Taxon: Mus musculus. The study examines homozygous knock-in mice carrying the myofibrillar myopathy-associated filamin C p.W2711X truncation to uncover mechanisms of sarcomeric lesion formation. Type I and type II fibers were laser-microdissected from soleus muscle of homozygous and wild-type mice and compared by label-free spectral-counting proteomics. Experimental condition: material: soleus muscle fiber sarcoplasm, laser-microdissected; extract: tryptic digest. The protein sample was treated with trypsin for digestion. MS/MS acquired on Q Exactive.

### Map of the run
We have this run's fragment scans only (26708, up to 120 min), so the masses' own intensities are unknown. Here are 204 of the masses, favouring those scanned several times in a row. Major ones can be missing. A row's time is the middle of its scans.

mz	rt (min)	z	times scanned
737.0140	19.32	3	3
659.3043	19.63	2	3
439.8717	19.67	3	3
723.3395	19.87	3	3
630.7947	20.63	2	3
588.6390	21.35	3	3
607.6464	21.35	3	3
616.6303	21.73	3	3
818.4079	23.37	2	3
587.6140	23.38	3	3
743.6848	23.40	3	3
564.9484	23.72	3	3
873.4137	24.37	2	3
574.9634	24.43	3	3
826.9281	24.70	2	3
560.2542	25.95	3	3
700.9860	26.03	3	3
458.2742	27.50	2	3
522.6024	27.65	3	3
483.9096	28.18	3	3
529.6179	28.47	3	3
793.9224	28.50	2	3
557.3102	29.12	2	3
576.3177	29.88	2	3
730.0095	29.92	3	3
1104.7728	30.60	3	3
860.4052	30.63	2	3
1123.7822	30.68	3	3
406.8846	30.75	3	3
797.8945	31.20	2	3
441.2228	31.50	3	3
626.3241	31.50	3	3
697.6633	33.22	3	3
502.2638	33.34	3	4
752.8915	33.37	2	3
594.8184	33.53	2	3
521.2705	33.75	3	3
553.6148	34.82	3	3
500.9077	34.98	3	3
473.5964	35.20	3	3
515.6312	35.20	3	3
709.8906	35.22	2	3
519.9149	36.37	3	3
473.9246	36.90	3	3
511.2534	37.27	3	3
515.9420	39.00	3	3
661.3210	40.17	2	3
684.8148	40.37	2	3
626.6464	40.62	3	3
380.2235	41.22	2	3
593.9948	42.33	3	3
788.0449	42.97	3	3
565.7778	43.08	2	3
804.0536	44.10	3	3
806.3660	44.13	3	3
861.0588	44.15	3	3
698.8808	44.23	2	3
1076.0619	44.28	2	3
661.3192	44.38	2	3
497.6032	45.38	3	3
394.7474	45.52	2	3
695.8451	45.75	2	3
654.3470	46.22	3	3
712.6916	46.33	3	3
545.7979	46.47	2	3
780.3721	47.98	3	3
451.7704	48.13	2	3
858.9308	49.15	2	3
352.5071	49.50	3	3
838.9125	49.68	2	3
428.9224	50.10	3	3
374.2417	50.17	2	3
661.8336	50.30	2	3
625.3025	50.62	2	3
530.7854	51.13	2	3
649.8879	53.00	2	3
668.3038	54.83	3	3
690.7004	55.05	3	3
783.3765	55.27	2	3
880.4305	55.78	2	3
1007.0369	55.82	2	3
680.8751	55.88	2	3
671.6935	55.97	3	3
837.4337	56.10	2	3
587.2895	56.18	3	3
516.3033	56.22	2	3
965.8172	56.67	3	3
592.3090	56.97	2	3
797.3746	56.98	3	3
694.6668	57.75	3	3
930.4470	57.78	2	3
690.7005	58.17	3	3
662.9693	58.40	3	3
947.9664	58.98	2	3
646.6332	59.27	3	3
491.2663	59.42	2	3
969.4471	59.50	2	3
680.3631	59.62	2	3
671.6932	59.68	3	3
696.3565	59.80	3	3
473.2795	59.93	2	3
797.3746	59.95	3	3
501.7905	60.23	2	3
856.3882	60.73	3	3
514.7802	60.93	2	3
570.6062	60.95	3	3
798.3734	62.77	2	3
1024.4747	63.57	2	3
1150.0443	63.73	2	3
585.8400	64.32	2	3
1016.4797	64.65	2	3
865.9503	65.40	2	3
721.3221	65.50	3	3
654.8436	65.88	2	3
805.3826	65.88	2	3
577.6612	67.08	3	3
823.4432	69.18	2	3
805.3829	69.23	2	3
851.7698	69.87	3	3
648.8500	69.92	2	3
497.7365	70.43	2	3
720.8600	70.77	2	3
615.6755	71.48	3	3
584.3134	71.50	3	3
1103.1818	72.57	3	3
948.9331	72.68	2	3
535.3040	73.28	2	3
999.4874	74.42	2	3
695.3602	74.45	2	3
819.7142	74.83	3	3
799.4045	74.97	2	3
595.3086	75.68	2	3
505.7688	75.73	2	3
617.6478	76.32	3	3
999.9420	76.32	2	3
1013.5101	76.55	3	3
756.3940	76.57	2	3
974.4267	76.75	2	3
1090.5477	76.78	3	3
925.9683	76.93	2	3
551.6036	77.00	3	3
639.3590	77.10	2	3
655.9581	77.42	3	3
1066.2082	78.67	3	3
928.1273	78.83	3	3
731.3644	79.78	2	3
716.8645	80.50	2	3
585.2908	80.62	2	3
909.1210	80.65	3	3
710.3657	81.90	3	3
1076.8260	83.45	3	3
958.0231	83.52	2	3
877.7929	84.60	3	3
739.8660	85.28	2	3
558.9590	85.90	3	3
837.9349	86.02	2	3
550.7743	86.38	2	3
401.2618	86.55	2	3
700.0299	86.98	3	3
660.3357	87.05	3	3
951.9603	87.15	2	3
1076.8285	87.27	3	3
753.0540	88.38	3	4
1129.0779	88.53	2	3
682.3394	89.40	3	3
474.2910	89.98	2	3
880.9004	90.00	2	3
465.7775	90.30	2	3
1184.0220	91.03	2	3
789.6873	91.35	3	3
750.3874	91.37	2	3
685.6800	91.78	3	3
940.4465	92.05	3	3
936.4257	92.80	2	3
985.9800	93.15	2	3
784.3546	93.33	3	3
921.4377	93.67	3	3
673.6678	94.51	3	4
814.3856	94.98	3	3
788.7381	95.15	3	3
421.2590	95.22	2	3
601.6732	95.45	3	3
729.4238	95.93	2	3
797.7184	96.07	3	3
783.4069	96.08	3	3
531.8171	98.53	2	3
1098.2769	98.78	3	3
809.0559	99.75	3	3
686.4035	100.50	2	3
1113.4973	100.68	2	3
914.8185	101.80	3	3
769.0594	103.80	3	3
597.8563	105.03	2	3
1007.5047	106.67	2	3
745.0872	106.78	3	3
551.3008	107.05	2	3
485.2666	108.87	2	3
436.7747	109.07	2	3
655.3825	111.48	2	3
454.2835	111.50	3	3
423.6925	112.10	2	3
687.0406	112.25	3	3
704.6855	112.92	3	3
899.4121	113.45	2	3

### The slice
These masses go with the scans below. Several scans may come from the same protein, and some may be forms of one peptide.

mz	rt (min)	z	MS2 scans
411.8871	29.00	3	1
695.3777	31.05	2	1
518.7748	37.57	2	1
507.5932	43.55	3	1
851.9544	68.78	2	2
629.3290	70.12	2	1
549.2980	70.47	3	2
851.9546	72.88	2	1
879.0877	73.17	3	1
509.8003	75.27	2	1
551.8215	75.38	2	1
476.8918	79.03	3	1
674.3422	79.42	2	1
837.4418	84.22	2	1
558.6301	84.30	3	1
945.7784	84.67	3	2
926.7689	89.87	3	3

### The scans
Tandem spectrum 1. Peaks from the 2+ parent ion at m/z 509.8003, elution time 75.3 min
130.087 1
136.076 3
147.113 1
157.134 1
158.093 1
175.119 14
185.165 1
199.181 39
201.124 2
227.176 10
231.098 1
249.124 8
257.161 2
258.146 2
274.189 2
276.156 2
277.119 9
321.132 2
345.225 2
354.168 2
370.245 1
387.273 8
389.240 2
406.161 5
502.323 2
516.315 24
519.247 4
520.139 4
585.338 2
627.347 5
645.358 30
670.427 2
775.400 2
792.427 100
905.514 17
Assignment: LLFEELVR, very strong
From: a variant or close relative of Pyruvate kinase PKM (Pkm, P52480)
Assignments: 158.09: y1-NH3+; 175.12: y1+; 199.18: a2+; 227.18: b2+; 249.12: internal FE-CO; 257.16: y2-NH3+; 274.19: y2+; 277.12: internal FE; 370.25: y3-NH3+; 387.27: y3+; 406.16: internal FEE; 516.32: y4+; 519.25: internal LFEE; 627.35: y5-H2O+; 645.36: y5+; 775.40: y6-NH3+; 792.43: y6+; 905.51: y7+

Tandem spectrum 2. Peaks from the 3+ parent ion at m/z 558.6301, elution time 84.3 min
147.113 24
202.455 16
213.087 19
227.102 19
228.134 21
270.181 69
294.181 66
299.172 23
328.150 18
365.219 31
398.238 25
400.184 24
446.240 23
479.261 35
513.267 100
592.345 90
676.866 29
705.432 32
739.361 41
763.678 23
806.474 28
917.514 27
Assignment: [Formyl]-LKGADPEETILNAFK, moderate; else LK[Formyl]GADPEETILNAFK, very weak
The doubt is over which residue is modified.
From: Myosin regulatory light chain 2, ventricular/cardiac muscle isoform (Myl2, P51667)
Assignments for the leading candidate: 147.11: y1+; 213.09: internal DP; 227.10: internal PE; 228.13: internal LN; 270.18: b2+; 294.18: y2+; 299.17: internal LNA; 365.22: y3+; 398.24: b4+; 446.24: internal LNAF; 479.26: y4+; 513.27: b5+; 592.35: y5+; 705.43: y6+; 739.36: b7+; 806.47: y7+; 917.51: y8-H2O+

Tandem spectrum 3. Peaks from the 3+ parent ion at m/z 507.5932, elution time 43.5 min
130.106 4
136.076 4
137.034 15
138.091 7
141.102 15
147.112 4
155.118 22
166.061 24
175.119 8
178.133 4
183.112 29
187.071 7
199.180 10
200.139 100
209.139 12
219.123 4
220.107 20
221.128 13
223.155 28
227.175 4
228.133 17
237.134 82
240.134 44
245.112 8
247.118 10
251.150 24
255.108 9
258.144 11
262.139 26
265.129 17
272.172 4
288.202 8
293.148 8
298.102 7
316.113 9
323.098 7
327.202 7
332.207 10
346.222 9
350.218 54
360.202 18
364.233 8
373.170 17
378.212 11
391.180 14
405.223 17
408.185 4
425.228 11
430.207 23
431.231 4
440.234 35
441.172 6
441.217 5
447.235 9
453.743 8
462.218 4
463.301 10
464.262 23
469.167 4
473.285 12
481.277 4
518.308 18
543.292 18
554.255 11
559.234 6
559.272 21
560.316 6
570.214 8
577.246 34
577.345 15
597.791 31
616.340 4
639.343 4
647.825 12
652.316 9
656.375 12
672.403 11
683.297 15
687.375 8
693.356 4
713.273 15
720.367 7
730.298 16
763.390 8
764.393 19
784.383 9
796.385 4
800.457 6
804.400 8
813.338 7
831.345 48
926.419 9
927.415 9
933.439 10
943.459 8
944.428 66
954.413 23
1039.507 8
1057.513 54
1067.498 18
Assignment: NLVHIITH[Oxidation]GEEKD, strong
From: Myosin regulatory light chain 2, ventricular/cardiac muscle isoform (Myl2, P51667)
Assignments: 200.14: a2+; 228.13: b2+; 245.11: y2-NH3+; 262.14: y2+; 298.10: internal GEE-H2O; 316.11: internal GEE; 327.20: b3+; 350.22: internal LVH; 364.23: internal HII; 373.17: y3-H2O+; 391.18: y3+; 441.17: internal TH[Oxidation]GE; 447.24: b4-NH3+; 463.30: internal LVHI; 464.26: b4+; 469.17: internal H[Oxidation]GEE; 481.28: internal IITH[Oxidation]; 559.23: y5-H2O+; 560.32: b5-NH3+; 577.25: y5+; 577.35: b5+; 597.79: y10++; 713.27: y6-NH3+; 730.30: y6+; 813.34: y7-H2O+; 831.35: y7+; 926.42: y8-H2O+; 927.42: y8-H2O+ M+1; 944.43: y8+; 1039.51: y9-H2O+; 1057.51: y9+

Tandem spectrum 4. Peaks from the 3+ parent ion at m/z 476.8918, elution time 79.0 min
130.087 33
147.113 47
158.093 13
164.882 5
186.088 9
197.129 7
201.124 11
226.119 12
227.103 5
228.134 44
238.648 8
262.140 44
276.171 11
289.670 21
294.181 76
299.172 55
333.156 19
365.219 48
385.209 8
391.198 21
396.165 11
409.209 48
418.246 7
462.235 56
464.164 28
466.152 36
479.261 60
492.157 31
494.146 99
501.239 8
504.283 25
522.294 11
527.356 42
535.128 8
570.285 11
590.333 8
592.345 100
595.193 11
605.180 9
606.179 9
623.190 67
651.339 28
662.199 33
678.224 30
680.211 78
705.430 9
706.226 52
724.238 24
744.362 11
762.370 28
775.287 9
Assignment: GADPEETILNAFK and an aluminium ion in place of three protons (+23.958 Da), position not fixed by the fragments, strong
From: Myosin regulatory light chain 2, ventricular/cardiac muscle isoform (Myl2, P51667)
Assignments: 130.09: y1-NH3+; 147.11: y1+; 158.09: internal NA-CO; 186.09: internal NA; 227.10: internal PE; 228.13: internal LN; 276.17: y2-H2O+; 294.18: y2+; 299.17: internal LNA; 333.16: internal NAF; 365.22: y3+; 462.24: y4-NH3+; 466.15: a5+; 479.26: y4+; 494.15: b5+; 592.35: y5+; 595.19: a6+; 605.18: b6-H2O+; 623.19: b6+; 705.43: y6+; 706.23: b7-H2O+; 724.24: b7+

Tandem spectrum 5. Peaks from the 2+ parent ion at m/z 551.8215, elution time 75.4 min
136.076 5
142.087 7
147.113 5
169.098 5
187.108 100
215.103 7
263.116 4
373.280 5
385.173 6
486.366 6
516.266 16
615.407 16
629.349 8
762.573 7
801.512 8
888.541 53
Assignment: DVSSVELLLK, very strong
From: Spectrin beta chain, erythrocytic (Sptb, P15508)
Assignments: 147.11: y1+; 187.11: a2+; 215.10: b2+; 373.28: y3+; 486.37: y4+; 615.41: y5+; 801.51: y7+; 888.54: y8+

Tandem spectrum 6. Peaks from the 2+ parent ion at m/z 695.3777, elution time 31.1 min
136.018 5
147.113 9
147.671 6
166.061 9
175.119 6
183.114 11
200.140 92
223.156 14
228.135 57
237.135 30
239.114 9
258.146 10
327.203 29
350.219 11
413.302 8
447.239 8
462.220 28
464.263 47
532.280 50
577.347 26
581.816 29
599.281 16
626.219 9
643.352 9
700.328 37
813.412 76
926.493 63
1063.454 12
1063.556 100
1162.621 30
Relative to scan 3, the neutral mass is about 131.02 Da lighter. Shared peaks include that scan's b2+, b3+, b4+ and b5+. Moved by the same mass, divided by the ion's charge: that scan's y6+ to 599.28 (y5+ here), y7+ to 700.33 (y6+ here), y8+ to 813.41 (y7+ here), y9+ to 926.49 (y8+ here), y10++ to 532.28 (y9++ here).
Assignment: NLVHIITHGEEK, very strong
From: Myosin regulatory light chain 2, ventricular/cardiac muscle isoform (Myl2, P51667)
Assignments: 147.11: y1+; 200.14: a2+; 228.14: b2+; 237.14: internal VH; 239.11: internal TH; 258.15: y2-H2O+; 327.20: b3+; 350.22: internal LVH; 447.24: b4-NH3+; 462.22: y4+; 464.26: b4+; 532.28: y9++; 577.35: b5+; 581.82: y10++; 599.28: y5+; 700.33: y6+; 813.41: y7+; 926.49: y8+; 1063.56: y9+; 1162.62: y10+

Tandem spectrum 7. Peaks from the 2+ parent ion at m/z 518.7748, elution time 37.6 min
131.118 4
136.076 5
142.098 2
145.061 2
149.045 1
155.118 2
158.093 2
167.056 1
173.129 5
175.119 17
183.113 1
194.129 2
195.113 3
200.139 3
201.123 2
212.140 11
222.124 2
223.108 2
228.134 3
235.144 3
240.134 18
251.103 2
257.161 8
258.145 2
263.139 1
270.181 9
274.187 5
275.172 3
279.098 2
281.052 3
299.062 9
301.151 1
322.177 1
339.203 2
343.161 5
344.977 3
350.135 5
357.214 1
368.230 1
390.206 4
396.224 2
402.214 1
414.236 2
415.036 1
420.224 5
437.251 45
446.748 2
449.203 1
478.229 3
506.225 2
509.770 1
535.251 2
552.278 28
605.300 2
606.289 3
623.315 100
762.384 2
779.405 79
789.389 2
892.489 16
Assignment: GSLK[Formyl]ADYVR, strong
From: Myosin regulatory light chain 2, ventricular/cardiac muscle isoform (Myl2, P51667)
Assignments: 136.08: imm(Y); 145.06: b2+; 158.09: y1-NH3+; 173.13: internal SL-CO; 175.12: y1+; 183.11: internal SL-H2O; 200.14: internal K[Formyl]A-CO; 201.12: internal SL; 228.13: internal K[Formyl]A; 235.14: internal YV-CO; 240.13: b3-H2O+; 251.10: internal DY-CO; 257.16: y2-NH3+; 258.15: b3+; 263.14: internal YV; 270.18: internal LK[Formyl]; 274.19: y2+; 279.10: internal DY; 339.20: internal SLK[Formyl]-H2O; 343.16: internal K[Formyl]AD; 350.14: internal ADY; 357.21: internal SLK[Formyl]; 390.21: y6++; 396.22: b4-H2O+; 414.24: b4+; 420.22: y3-NH3+; 437.25: y3+; 446.75: y7++; 449.20: internal ADYV; 506.23: internal K[Formyl]ADY; 509.77: p-H2O++; 535.25: y4-NH3+; 552.28: y4+; 605.30: y5-H2O+; 606.29: y5-NH3+; 623.32: y5+; 762.38: y6-NH3+; 779.41: y6+; 892.49: y7+

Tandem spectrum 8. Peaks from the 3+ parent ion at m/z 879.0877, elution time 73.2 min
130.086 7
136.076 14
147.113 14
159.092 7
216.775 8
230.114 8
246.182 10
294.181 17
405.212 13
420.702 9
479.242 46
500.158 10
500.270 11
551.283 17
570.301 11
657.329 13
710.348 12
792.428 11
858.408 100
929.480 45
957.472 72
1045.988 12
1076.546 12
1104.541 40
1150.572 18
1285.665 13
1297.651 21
Assignment: [Carbamidomethyl]-RIEGGSSNVFSM[Oxidation]FEQTQIQEFK, moderate
From: Myosin regulatory light chain 2, ventricular/cardiac muscle isoform (Myl2, P51667), if the peptide is right
Assignments: 130.09: y1-NH3+; 147.11: y1+; 230.11: internal QT; 294.18: y2+; 405.21: y3-H2O+; 420.70: b8-H2O++; 479.24: b9++; 551.28: y4+; 570.30: b5+; 657.33: b6+; 792.43: y6+; 858.41: b8+; 929.48: a9+; 957.47: b9+; 1076.55: a10+; 1104.54: b10+; 1150.57: y9+; 1297.65: y10+

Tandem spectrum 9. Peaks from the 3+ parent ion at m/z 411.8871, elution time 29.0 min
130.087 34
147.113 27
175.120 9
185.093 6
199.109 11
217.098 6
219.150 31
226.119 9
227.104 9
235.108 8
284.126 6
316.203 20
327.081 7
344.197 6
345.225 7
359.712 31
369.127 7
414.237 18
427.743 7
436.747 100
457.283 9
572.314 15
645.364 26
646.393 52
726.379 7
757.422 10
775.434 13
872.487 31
Assignment: VFDPEGK[Carbamidomethyl]GSLK, very weak
From: Myosin regulatory light chain 2, ventricular/cardiac muscle isoform (Myl2, P51667), if the peptide is right
Assignments: 130.09: y1-NH3+; 147.11: y1+; 199.11: internal PE-CO; 219.15: a2+; 227.10: internal PE; 284.13: internal PEG; 427.74: y8-H2O++; 436.75: y8++; 646.39: y6+; 757.42: y7-H2O+; 775.43: y7+; 872.49: y8+

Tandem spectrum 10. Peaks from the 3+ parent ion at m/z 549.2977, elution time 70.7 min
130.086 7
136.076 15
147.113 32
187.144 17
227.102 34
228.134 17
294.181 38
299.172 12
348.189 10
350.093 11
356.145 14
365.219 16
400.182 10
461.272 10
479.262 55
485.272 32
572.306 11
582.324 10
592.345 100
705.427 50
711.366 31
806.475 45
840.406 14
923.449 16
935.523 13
Relative to scan 4, the neutral mass is about 217.22 Da heavier. Recurring here: scan 4's y1+, y2+, y3+, y4+, y5+ and y6+. Shifted by that mass: that scan's b5+ to 711.37 (b7+ here), b6+ to 840.41 (b8+ here).
Assignment: LKGADPEETILNAFK, very strong
From: Myosin regulatory light chain 2, ventricular/cardiac muscle isoform (Myl2, P51667)
Assignments: 130.09: y1-NH3+; 147.11: y1+; 227.10: internal PE; 228.13: internal LN; 294.18: y2+; 299.17: internal LNA; 348.19: y3-NH3+; 356.15: internal PEE; 365.22: y3+; 479.26: y4+; 485.27: b5+; 572.31: y10-H2O++; 582.32: b6+; 592.35: y5+; 705.43: y6+; 711.37: b7+; 806.48: y7+; 840.41: b8+; 923.45: b9-H2O+; 935.52: y8+

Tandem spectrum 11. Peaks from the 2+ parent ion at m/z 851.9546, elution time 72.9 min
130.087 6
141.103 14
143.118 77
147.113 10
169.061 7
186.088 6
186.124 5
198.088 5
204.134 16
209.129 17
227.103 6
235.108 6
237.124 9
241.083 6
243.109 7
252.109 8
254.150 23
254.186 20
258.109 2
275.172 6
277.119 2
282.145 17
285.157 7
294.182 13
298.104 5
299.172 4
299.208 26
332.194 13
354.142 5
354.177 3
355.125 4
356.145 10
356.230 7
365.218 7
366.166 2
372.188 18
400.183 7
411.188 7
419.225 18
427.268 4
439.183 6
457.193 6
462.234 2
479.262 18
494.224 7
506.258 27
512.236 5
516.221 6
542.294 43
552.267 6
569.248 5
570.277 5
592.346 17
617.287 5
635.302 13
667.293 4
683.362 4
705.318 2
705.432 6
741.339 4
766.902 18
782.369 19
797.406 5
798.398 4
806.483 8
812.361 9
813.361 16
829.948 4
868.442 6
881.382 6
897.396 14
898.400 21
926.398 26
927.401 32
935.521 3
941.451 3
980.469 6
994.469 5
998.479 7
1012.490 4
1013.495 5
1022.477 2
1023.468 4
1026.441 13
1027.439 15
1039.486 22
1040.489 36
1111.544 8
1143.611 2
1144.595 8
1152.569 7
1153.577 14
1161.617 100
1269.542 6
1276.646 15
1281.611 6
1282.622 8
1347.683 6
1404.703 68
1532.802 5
Compared with scan 10, this peptide measures about 57.02 Da heavier. Recurring here: scan 10's y1+, y2+, y3+, y4+, y5+, y6+, y7+ and y8+. Moved by the same mass: scan 10's b5+ to 542.29.
Assignment: [Carbamidomethyl]-LKGADPEETILNAFK, strong
From: Myosin regulatory light chain 2, ventricular/cardiac muscle isoform (Myl2, P51667)
Assignments: 130.09: y1-NH3+; 143.12: a1+; 147.11: y1+; 186.09: internal NA; 186.12: internal KG; 227.10: internal PE; 294.18: y2+; 299.17: internal LNA; 299.21: b2+; 356.15: internal PEE; 356.23: b3+; 365.22: y3+; 372.19: internal KGAD; 427.27: b4+; 457.19: internal PEET; 462.23: y4-NH3+; 479.26: y4+; 542.29: b5+; 570.28: internal PEETI; 592.35: y5+; 683.36: internal PEETIL; 705.43: y6+; 766.90: y14++; 806.48: y7+; 935.52: y8+; 980.47: b9-H2O+; 998.48: b9+; 1143.61: y10-H2O+; 1144.60: y10-NH3+; 1161.62: y10+; 1276.65: y11+; 1347.68: y12+; 1404.70: y13+; 1532.80: y14+

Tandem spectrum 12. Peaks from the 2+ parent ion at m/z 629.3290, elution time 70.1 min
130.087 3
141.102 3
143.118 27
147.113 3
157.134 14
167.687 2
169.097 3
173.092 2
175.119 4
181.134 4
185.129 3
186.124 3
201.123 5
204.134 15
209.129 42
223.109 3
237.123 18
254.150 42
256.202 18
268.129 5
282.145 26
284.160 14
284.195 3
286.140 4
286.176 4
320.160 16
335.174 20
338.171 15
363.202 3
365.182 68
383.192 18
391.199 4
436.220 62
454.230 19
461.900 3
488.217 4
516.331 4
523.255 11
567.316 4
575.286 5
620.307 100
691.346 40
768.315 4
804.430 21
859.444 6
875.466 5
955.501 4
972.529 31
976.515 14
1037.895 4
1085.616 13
Assignment: LDPGAIMEQVK[Carbamidomethyl], very weak; else LDPGAIME[Carbamidomethyl]QVK, very weak; else LDPGAIM[Carbamidomethyl]EQVK, very weak
The doubt is over which residue is modified.
From: Mitochondrial import inner membrane translocase subunit Tim13 (Timm13, P62075), if the peptide is right
Assignments for the leading candidate: 186.12: y1-H2O+; 201.12: a2+; 204.13: y1+; 286.18: y2-NH3+; 365.18: b4-H2O+; 383.19: b4+; 436.22: b5-H2O+; 454.23: b5+; 488.22: internal MEQV; 567.32: b6+; 691.35: y5+; 804.43: y6+; 875.47: y7+

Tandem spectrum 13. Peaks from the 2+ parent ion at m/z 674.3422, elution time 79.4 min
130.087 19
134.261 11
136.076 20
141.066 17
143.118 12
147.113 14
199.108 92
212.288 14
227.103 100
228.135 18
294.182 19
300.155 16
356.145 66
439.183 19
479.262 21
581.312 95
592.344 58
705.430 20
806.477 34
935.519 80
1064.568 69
Against scan 10, the neutral mass is about 298.20 Da lighter. The peaks in common include scan 10's y1+, y2+, y4+, y5+, y6+, y7+ and y8+.
Assignment: ADPEETILNAFK, very strong
From: Myosin regulatory light chain 2, ventricular/cardiac muscle isoform (Myl2, P51667)
Assignments: 130.09: y1-NH3+; 147.11: y1+; 199.11: internal PE-CO; 227.10: internal PE; 228.14: internal LN; 294.18: y2+; 356.15: internal PEE; 479.26: y4+; 581.31: y10++; 592.34: y5+; 705.43: y6+; 806.48: y7+; 935.52: y8+; 1064.57: y9+

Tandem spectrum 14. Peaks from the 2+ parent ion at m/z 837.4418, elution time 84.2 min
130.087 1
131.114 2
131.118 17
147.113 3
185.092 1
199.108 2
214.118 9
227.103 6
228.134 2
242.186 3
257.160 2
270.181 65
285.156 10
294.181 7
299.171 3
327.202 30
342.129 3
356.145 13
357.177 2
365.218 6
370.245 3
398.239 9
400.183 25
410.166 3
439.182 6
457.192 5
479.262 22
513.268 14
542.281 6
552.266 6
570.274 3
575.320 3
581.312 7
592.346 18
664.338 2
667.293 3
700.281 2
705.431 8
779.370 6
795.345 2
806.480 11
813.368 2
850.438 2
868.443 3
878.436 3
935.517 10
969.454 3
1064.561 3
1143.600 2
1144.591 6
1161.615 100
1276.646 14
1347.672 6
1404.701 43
Relative to scan 10, the neutral mass is about 28.00 Da heavier. The peaks in common include scan 10's y1+, y2+, y3+, y4+, y5+, y6+, y7+ and y8+. Moved by the same mass: scan 10's b5+ to 513.27.
Assignment: LK[Formyl]GADPEETILNAFK, strong
From: Myosin regulatory light chain 2, ventricular/cardiac muscle isoform (Myl2, P51667)
Assignments: 130.09: y1-NH3+; 147.11: y1+; 199.11: internal PE-CO; 214.12: internal K[Formyl]G; 227.10: internal PE; 228.13: internal LN; 242.19: a2+; 270.18: b2+; 285.16: internal K[Formyl]GA; 294.18: y2+; 299.17: internal LNA; 327.20: b3+; 342.13: internal DPE; 356.15: internal PEE; 365.22: y3+; 370.25: a4+; 398.24: b4+; 400.18: internal K[Formyl]GAD; 457.19: internal PEET; 479.26: y4+; 513.27: b5+; 570.27: internal PEETI; 575.32: y5-NH3+; 581.31: y10++; 592.35: y5+; 705.43: y6+; 806.48: y7+; 935.52: y8+; 969.45: b9+; 1064.56: y9+; 1143.60: y10-H2O+; 1144.59: y10-NH3+; 1161.62: y10+; 1276.65: y11+; 1347.67: y12+; 1404.70: y13+

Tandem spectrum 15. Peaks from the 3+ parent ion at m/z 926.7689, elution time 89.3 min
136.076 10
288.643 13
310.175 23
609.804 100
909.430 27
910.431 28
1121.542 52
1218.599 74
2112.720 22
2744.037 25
Assignment: FSKEEIDQM[Oxidation]FAAFPPDVTGNLDYK, weak
From: Myosin regulatory light chain 2, ventricular/cardiac muscle isoform (Myl2, P51667), if the peptide is right
Assignments: 136.08: imm(Y); 310.18: y2+; 609.80: y11++; 1121.54: y10+; 1218.60: y11+

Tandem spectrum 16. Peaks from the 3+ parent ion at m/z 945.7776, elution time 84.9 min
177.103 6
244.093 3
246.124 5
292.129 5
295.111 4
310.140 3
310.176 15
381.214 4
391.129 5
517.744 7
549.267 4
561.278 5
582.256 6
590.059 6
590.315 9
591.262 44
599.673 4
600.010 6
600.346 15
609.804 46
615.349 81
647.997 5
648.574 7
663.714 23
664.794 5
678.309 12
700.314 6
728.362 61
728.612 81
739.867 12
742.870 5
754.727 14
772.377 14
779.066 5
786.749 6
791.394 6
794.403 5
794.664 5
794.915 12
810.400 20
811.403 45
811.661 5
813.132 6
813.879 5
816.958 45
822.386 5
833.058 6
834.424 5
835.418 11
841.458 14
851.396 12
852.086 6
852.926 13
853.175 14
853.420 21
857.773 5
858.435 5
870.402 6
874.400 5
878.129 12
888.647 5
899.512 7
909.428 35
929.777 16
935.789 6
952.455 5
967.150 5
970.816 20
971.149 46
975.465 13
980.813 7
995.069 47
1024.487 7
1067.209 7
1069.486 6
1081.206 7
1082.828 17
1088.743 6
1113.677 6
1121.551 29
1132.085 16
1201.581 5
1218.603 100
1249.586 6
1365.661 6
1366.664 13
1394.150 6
Assignment: [Carbamidomethyl]-FSKEEIDQM[Oxidation]FAAFPPDVTGNLDYK, weak
From: Myosin regulatory light chain 2, ventricular/cardiac muscle isoform (Myl2, P51667), if the peptide is right
Assignments: 177.10: a1+; 292.13: b2+; 310.14: internal PPD; 310.18: y2+; 391.13: internal DQM[Oxidation]; 517.74: b8++; 549.27: b4+; 561.28: y10++; 582.26: b9-H2O++; 591.26: b9++; 609.80: y11++; 664.79: b10++; 678.31: b5+; 700.31: b11++; 791.39: b6+; 810.40: y7+; 1024.49: y9+; 1121.55: y10+; 1201.58: y11-NH3+; 1218.60: y11+; 1365.66: y12+

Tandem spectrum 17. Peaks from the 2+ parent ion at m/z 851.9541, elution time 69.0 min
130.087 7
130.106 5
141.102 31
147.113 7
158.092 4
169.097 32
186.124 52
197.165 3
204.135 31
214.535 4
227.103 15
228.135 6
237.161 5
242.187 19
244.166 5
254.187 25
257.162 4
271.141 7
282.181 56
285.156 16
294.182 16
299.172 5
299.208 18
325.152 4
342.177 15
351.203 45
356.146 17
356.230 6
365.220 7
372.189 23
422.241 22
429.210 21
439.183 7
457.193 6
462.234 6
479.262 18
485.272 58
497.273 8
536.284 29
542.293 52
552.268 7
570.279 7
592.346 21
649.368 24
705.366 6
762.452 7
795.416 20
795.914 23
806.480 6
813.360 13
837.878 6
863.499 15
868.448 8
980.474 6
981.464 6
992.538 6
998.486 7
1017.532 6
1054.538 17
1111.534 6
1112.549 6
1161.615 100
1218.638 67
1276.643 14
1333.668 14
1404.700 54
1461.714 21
Assignment: LK[Carbamidomethyl]GADPEETILNAFK, very weak; else LKGADPEE[Carbamidomethyl]TILNAFK, very weak; else [Carbamidomethyl]-LKGADPEETILNAFK, very weak
The doubt is over which residue is modified.
From: Myosin regulatory light chain 2, ventricular/cardiac muscle isoform (Myl2, P51667), if the peptide is right
Assignments for the leading candidate: 130.09: y1-NH3+; 147.11: y1+; 282.18: b2-NH3+; 294.18: y2+; 299.17: internal LNA; 299.21: b2+; 356.15: internal PEE; 356.23: b3+; 365.22: y3+; 429.21: internal K[Carbamidomethyl]GAD; 457.19: internal PEET; 462.23: y4-NH3+; 479.26: y4+; 542.29: b5+; 570.28: internal PEETI; 592.35: y5+; 705.37: b13++; 795.42: y14++; 795.91: y14++ M+1; 806.48: y7+; 980.47: b9-H2O+; 998.49: b9+; 1161.62: y10+; 1276.64: y11+; 1404.70: y13+

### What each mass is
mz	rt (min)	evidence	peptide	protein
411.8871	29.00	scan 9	VFDPEGK[Carbamidomethyl]GSLK (only a guess)	Myl2, if the peptide is right
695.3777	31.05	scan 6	NLVHIITHGEEK	Myl2
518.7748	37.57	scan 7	GSLK[Formyl]ADYVR	Myl2
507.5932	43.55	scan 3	NLVHIITH[Oxidation]GEEKD	Myl2
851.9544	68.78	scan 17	LK[Carbamidomethyl]GADPEETILNAFK (only a guess)	Myl2, if the peptide is right
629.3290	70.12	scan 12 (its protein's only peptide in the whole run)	LDPGAIMEQVK[Carbamidomethyl] (only a guess)	Timm13, if the peptide is right (rests on one peptide)
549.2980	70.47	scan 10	LKGADPEETILNAFK	Myl2
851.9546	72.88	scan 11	[Carbamidomethyl]-LKGADPEETILNAFK	Myl2
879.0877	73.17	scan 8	[Carbamidomethyl]-RIEGGSSNVFSM[Oxidation]FEQTQIQEFK (uncertain)	Myl2, if the peptide is right
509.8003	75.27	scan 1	LLFEELVR	a variant or close relative of Pkm
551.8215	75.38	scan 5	DVSSVELLLK	Sptb
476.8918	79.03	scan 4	GADPEETILNAFK plus an aluminium ion in place of three protons (+23.958 Da), site not determined	Myl2
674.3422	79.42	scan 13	ADPEETILNAFK	Myl2
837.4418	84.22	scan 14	LK[Formyl]GADPEETILNAFK	Myl2
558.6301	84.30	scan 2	[Formyl]-LKGADPEETILNAFK (site uncertain)	Myl2
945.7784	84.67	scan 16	[Carbamidomethyl]-FSKEEIDQM[Oxidation]FAAFPPDVTGNLDYK (uncertain)	Myl2, if the peptide is right
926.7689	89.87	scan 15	FSKEEIDQM[Oxidation]FAAFPPDVTGNLDYK (uncertain)	Myl2, if the peptide is right

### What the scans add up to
- Scans 2, 3, 4, 6, 7, 10, 11, 13 and 14: 6 peptides of Myosin regulatory light chain 2, ventricular/cardiac muscle isoform (Myl2, P51667). These scans cover residues 90-104, 112-120 and 154-166 of its 166 residues. Scans 8, 9, 15, 16 and 17 may belong here too.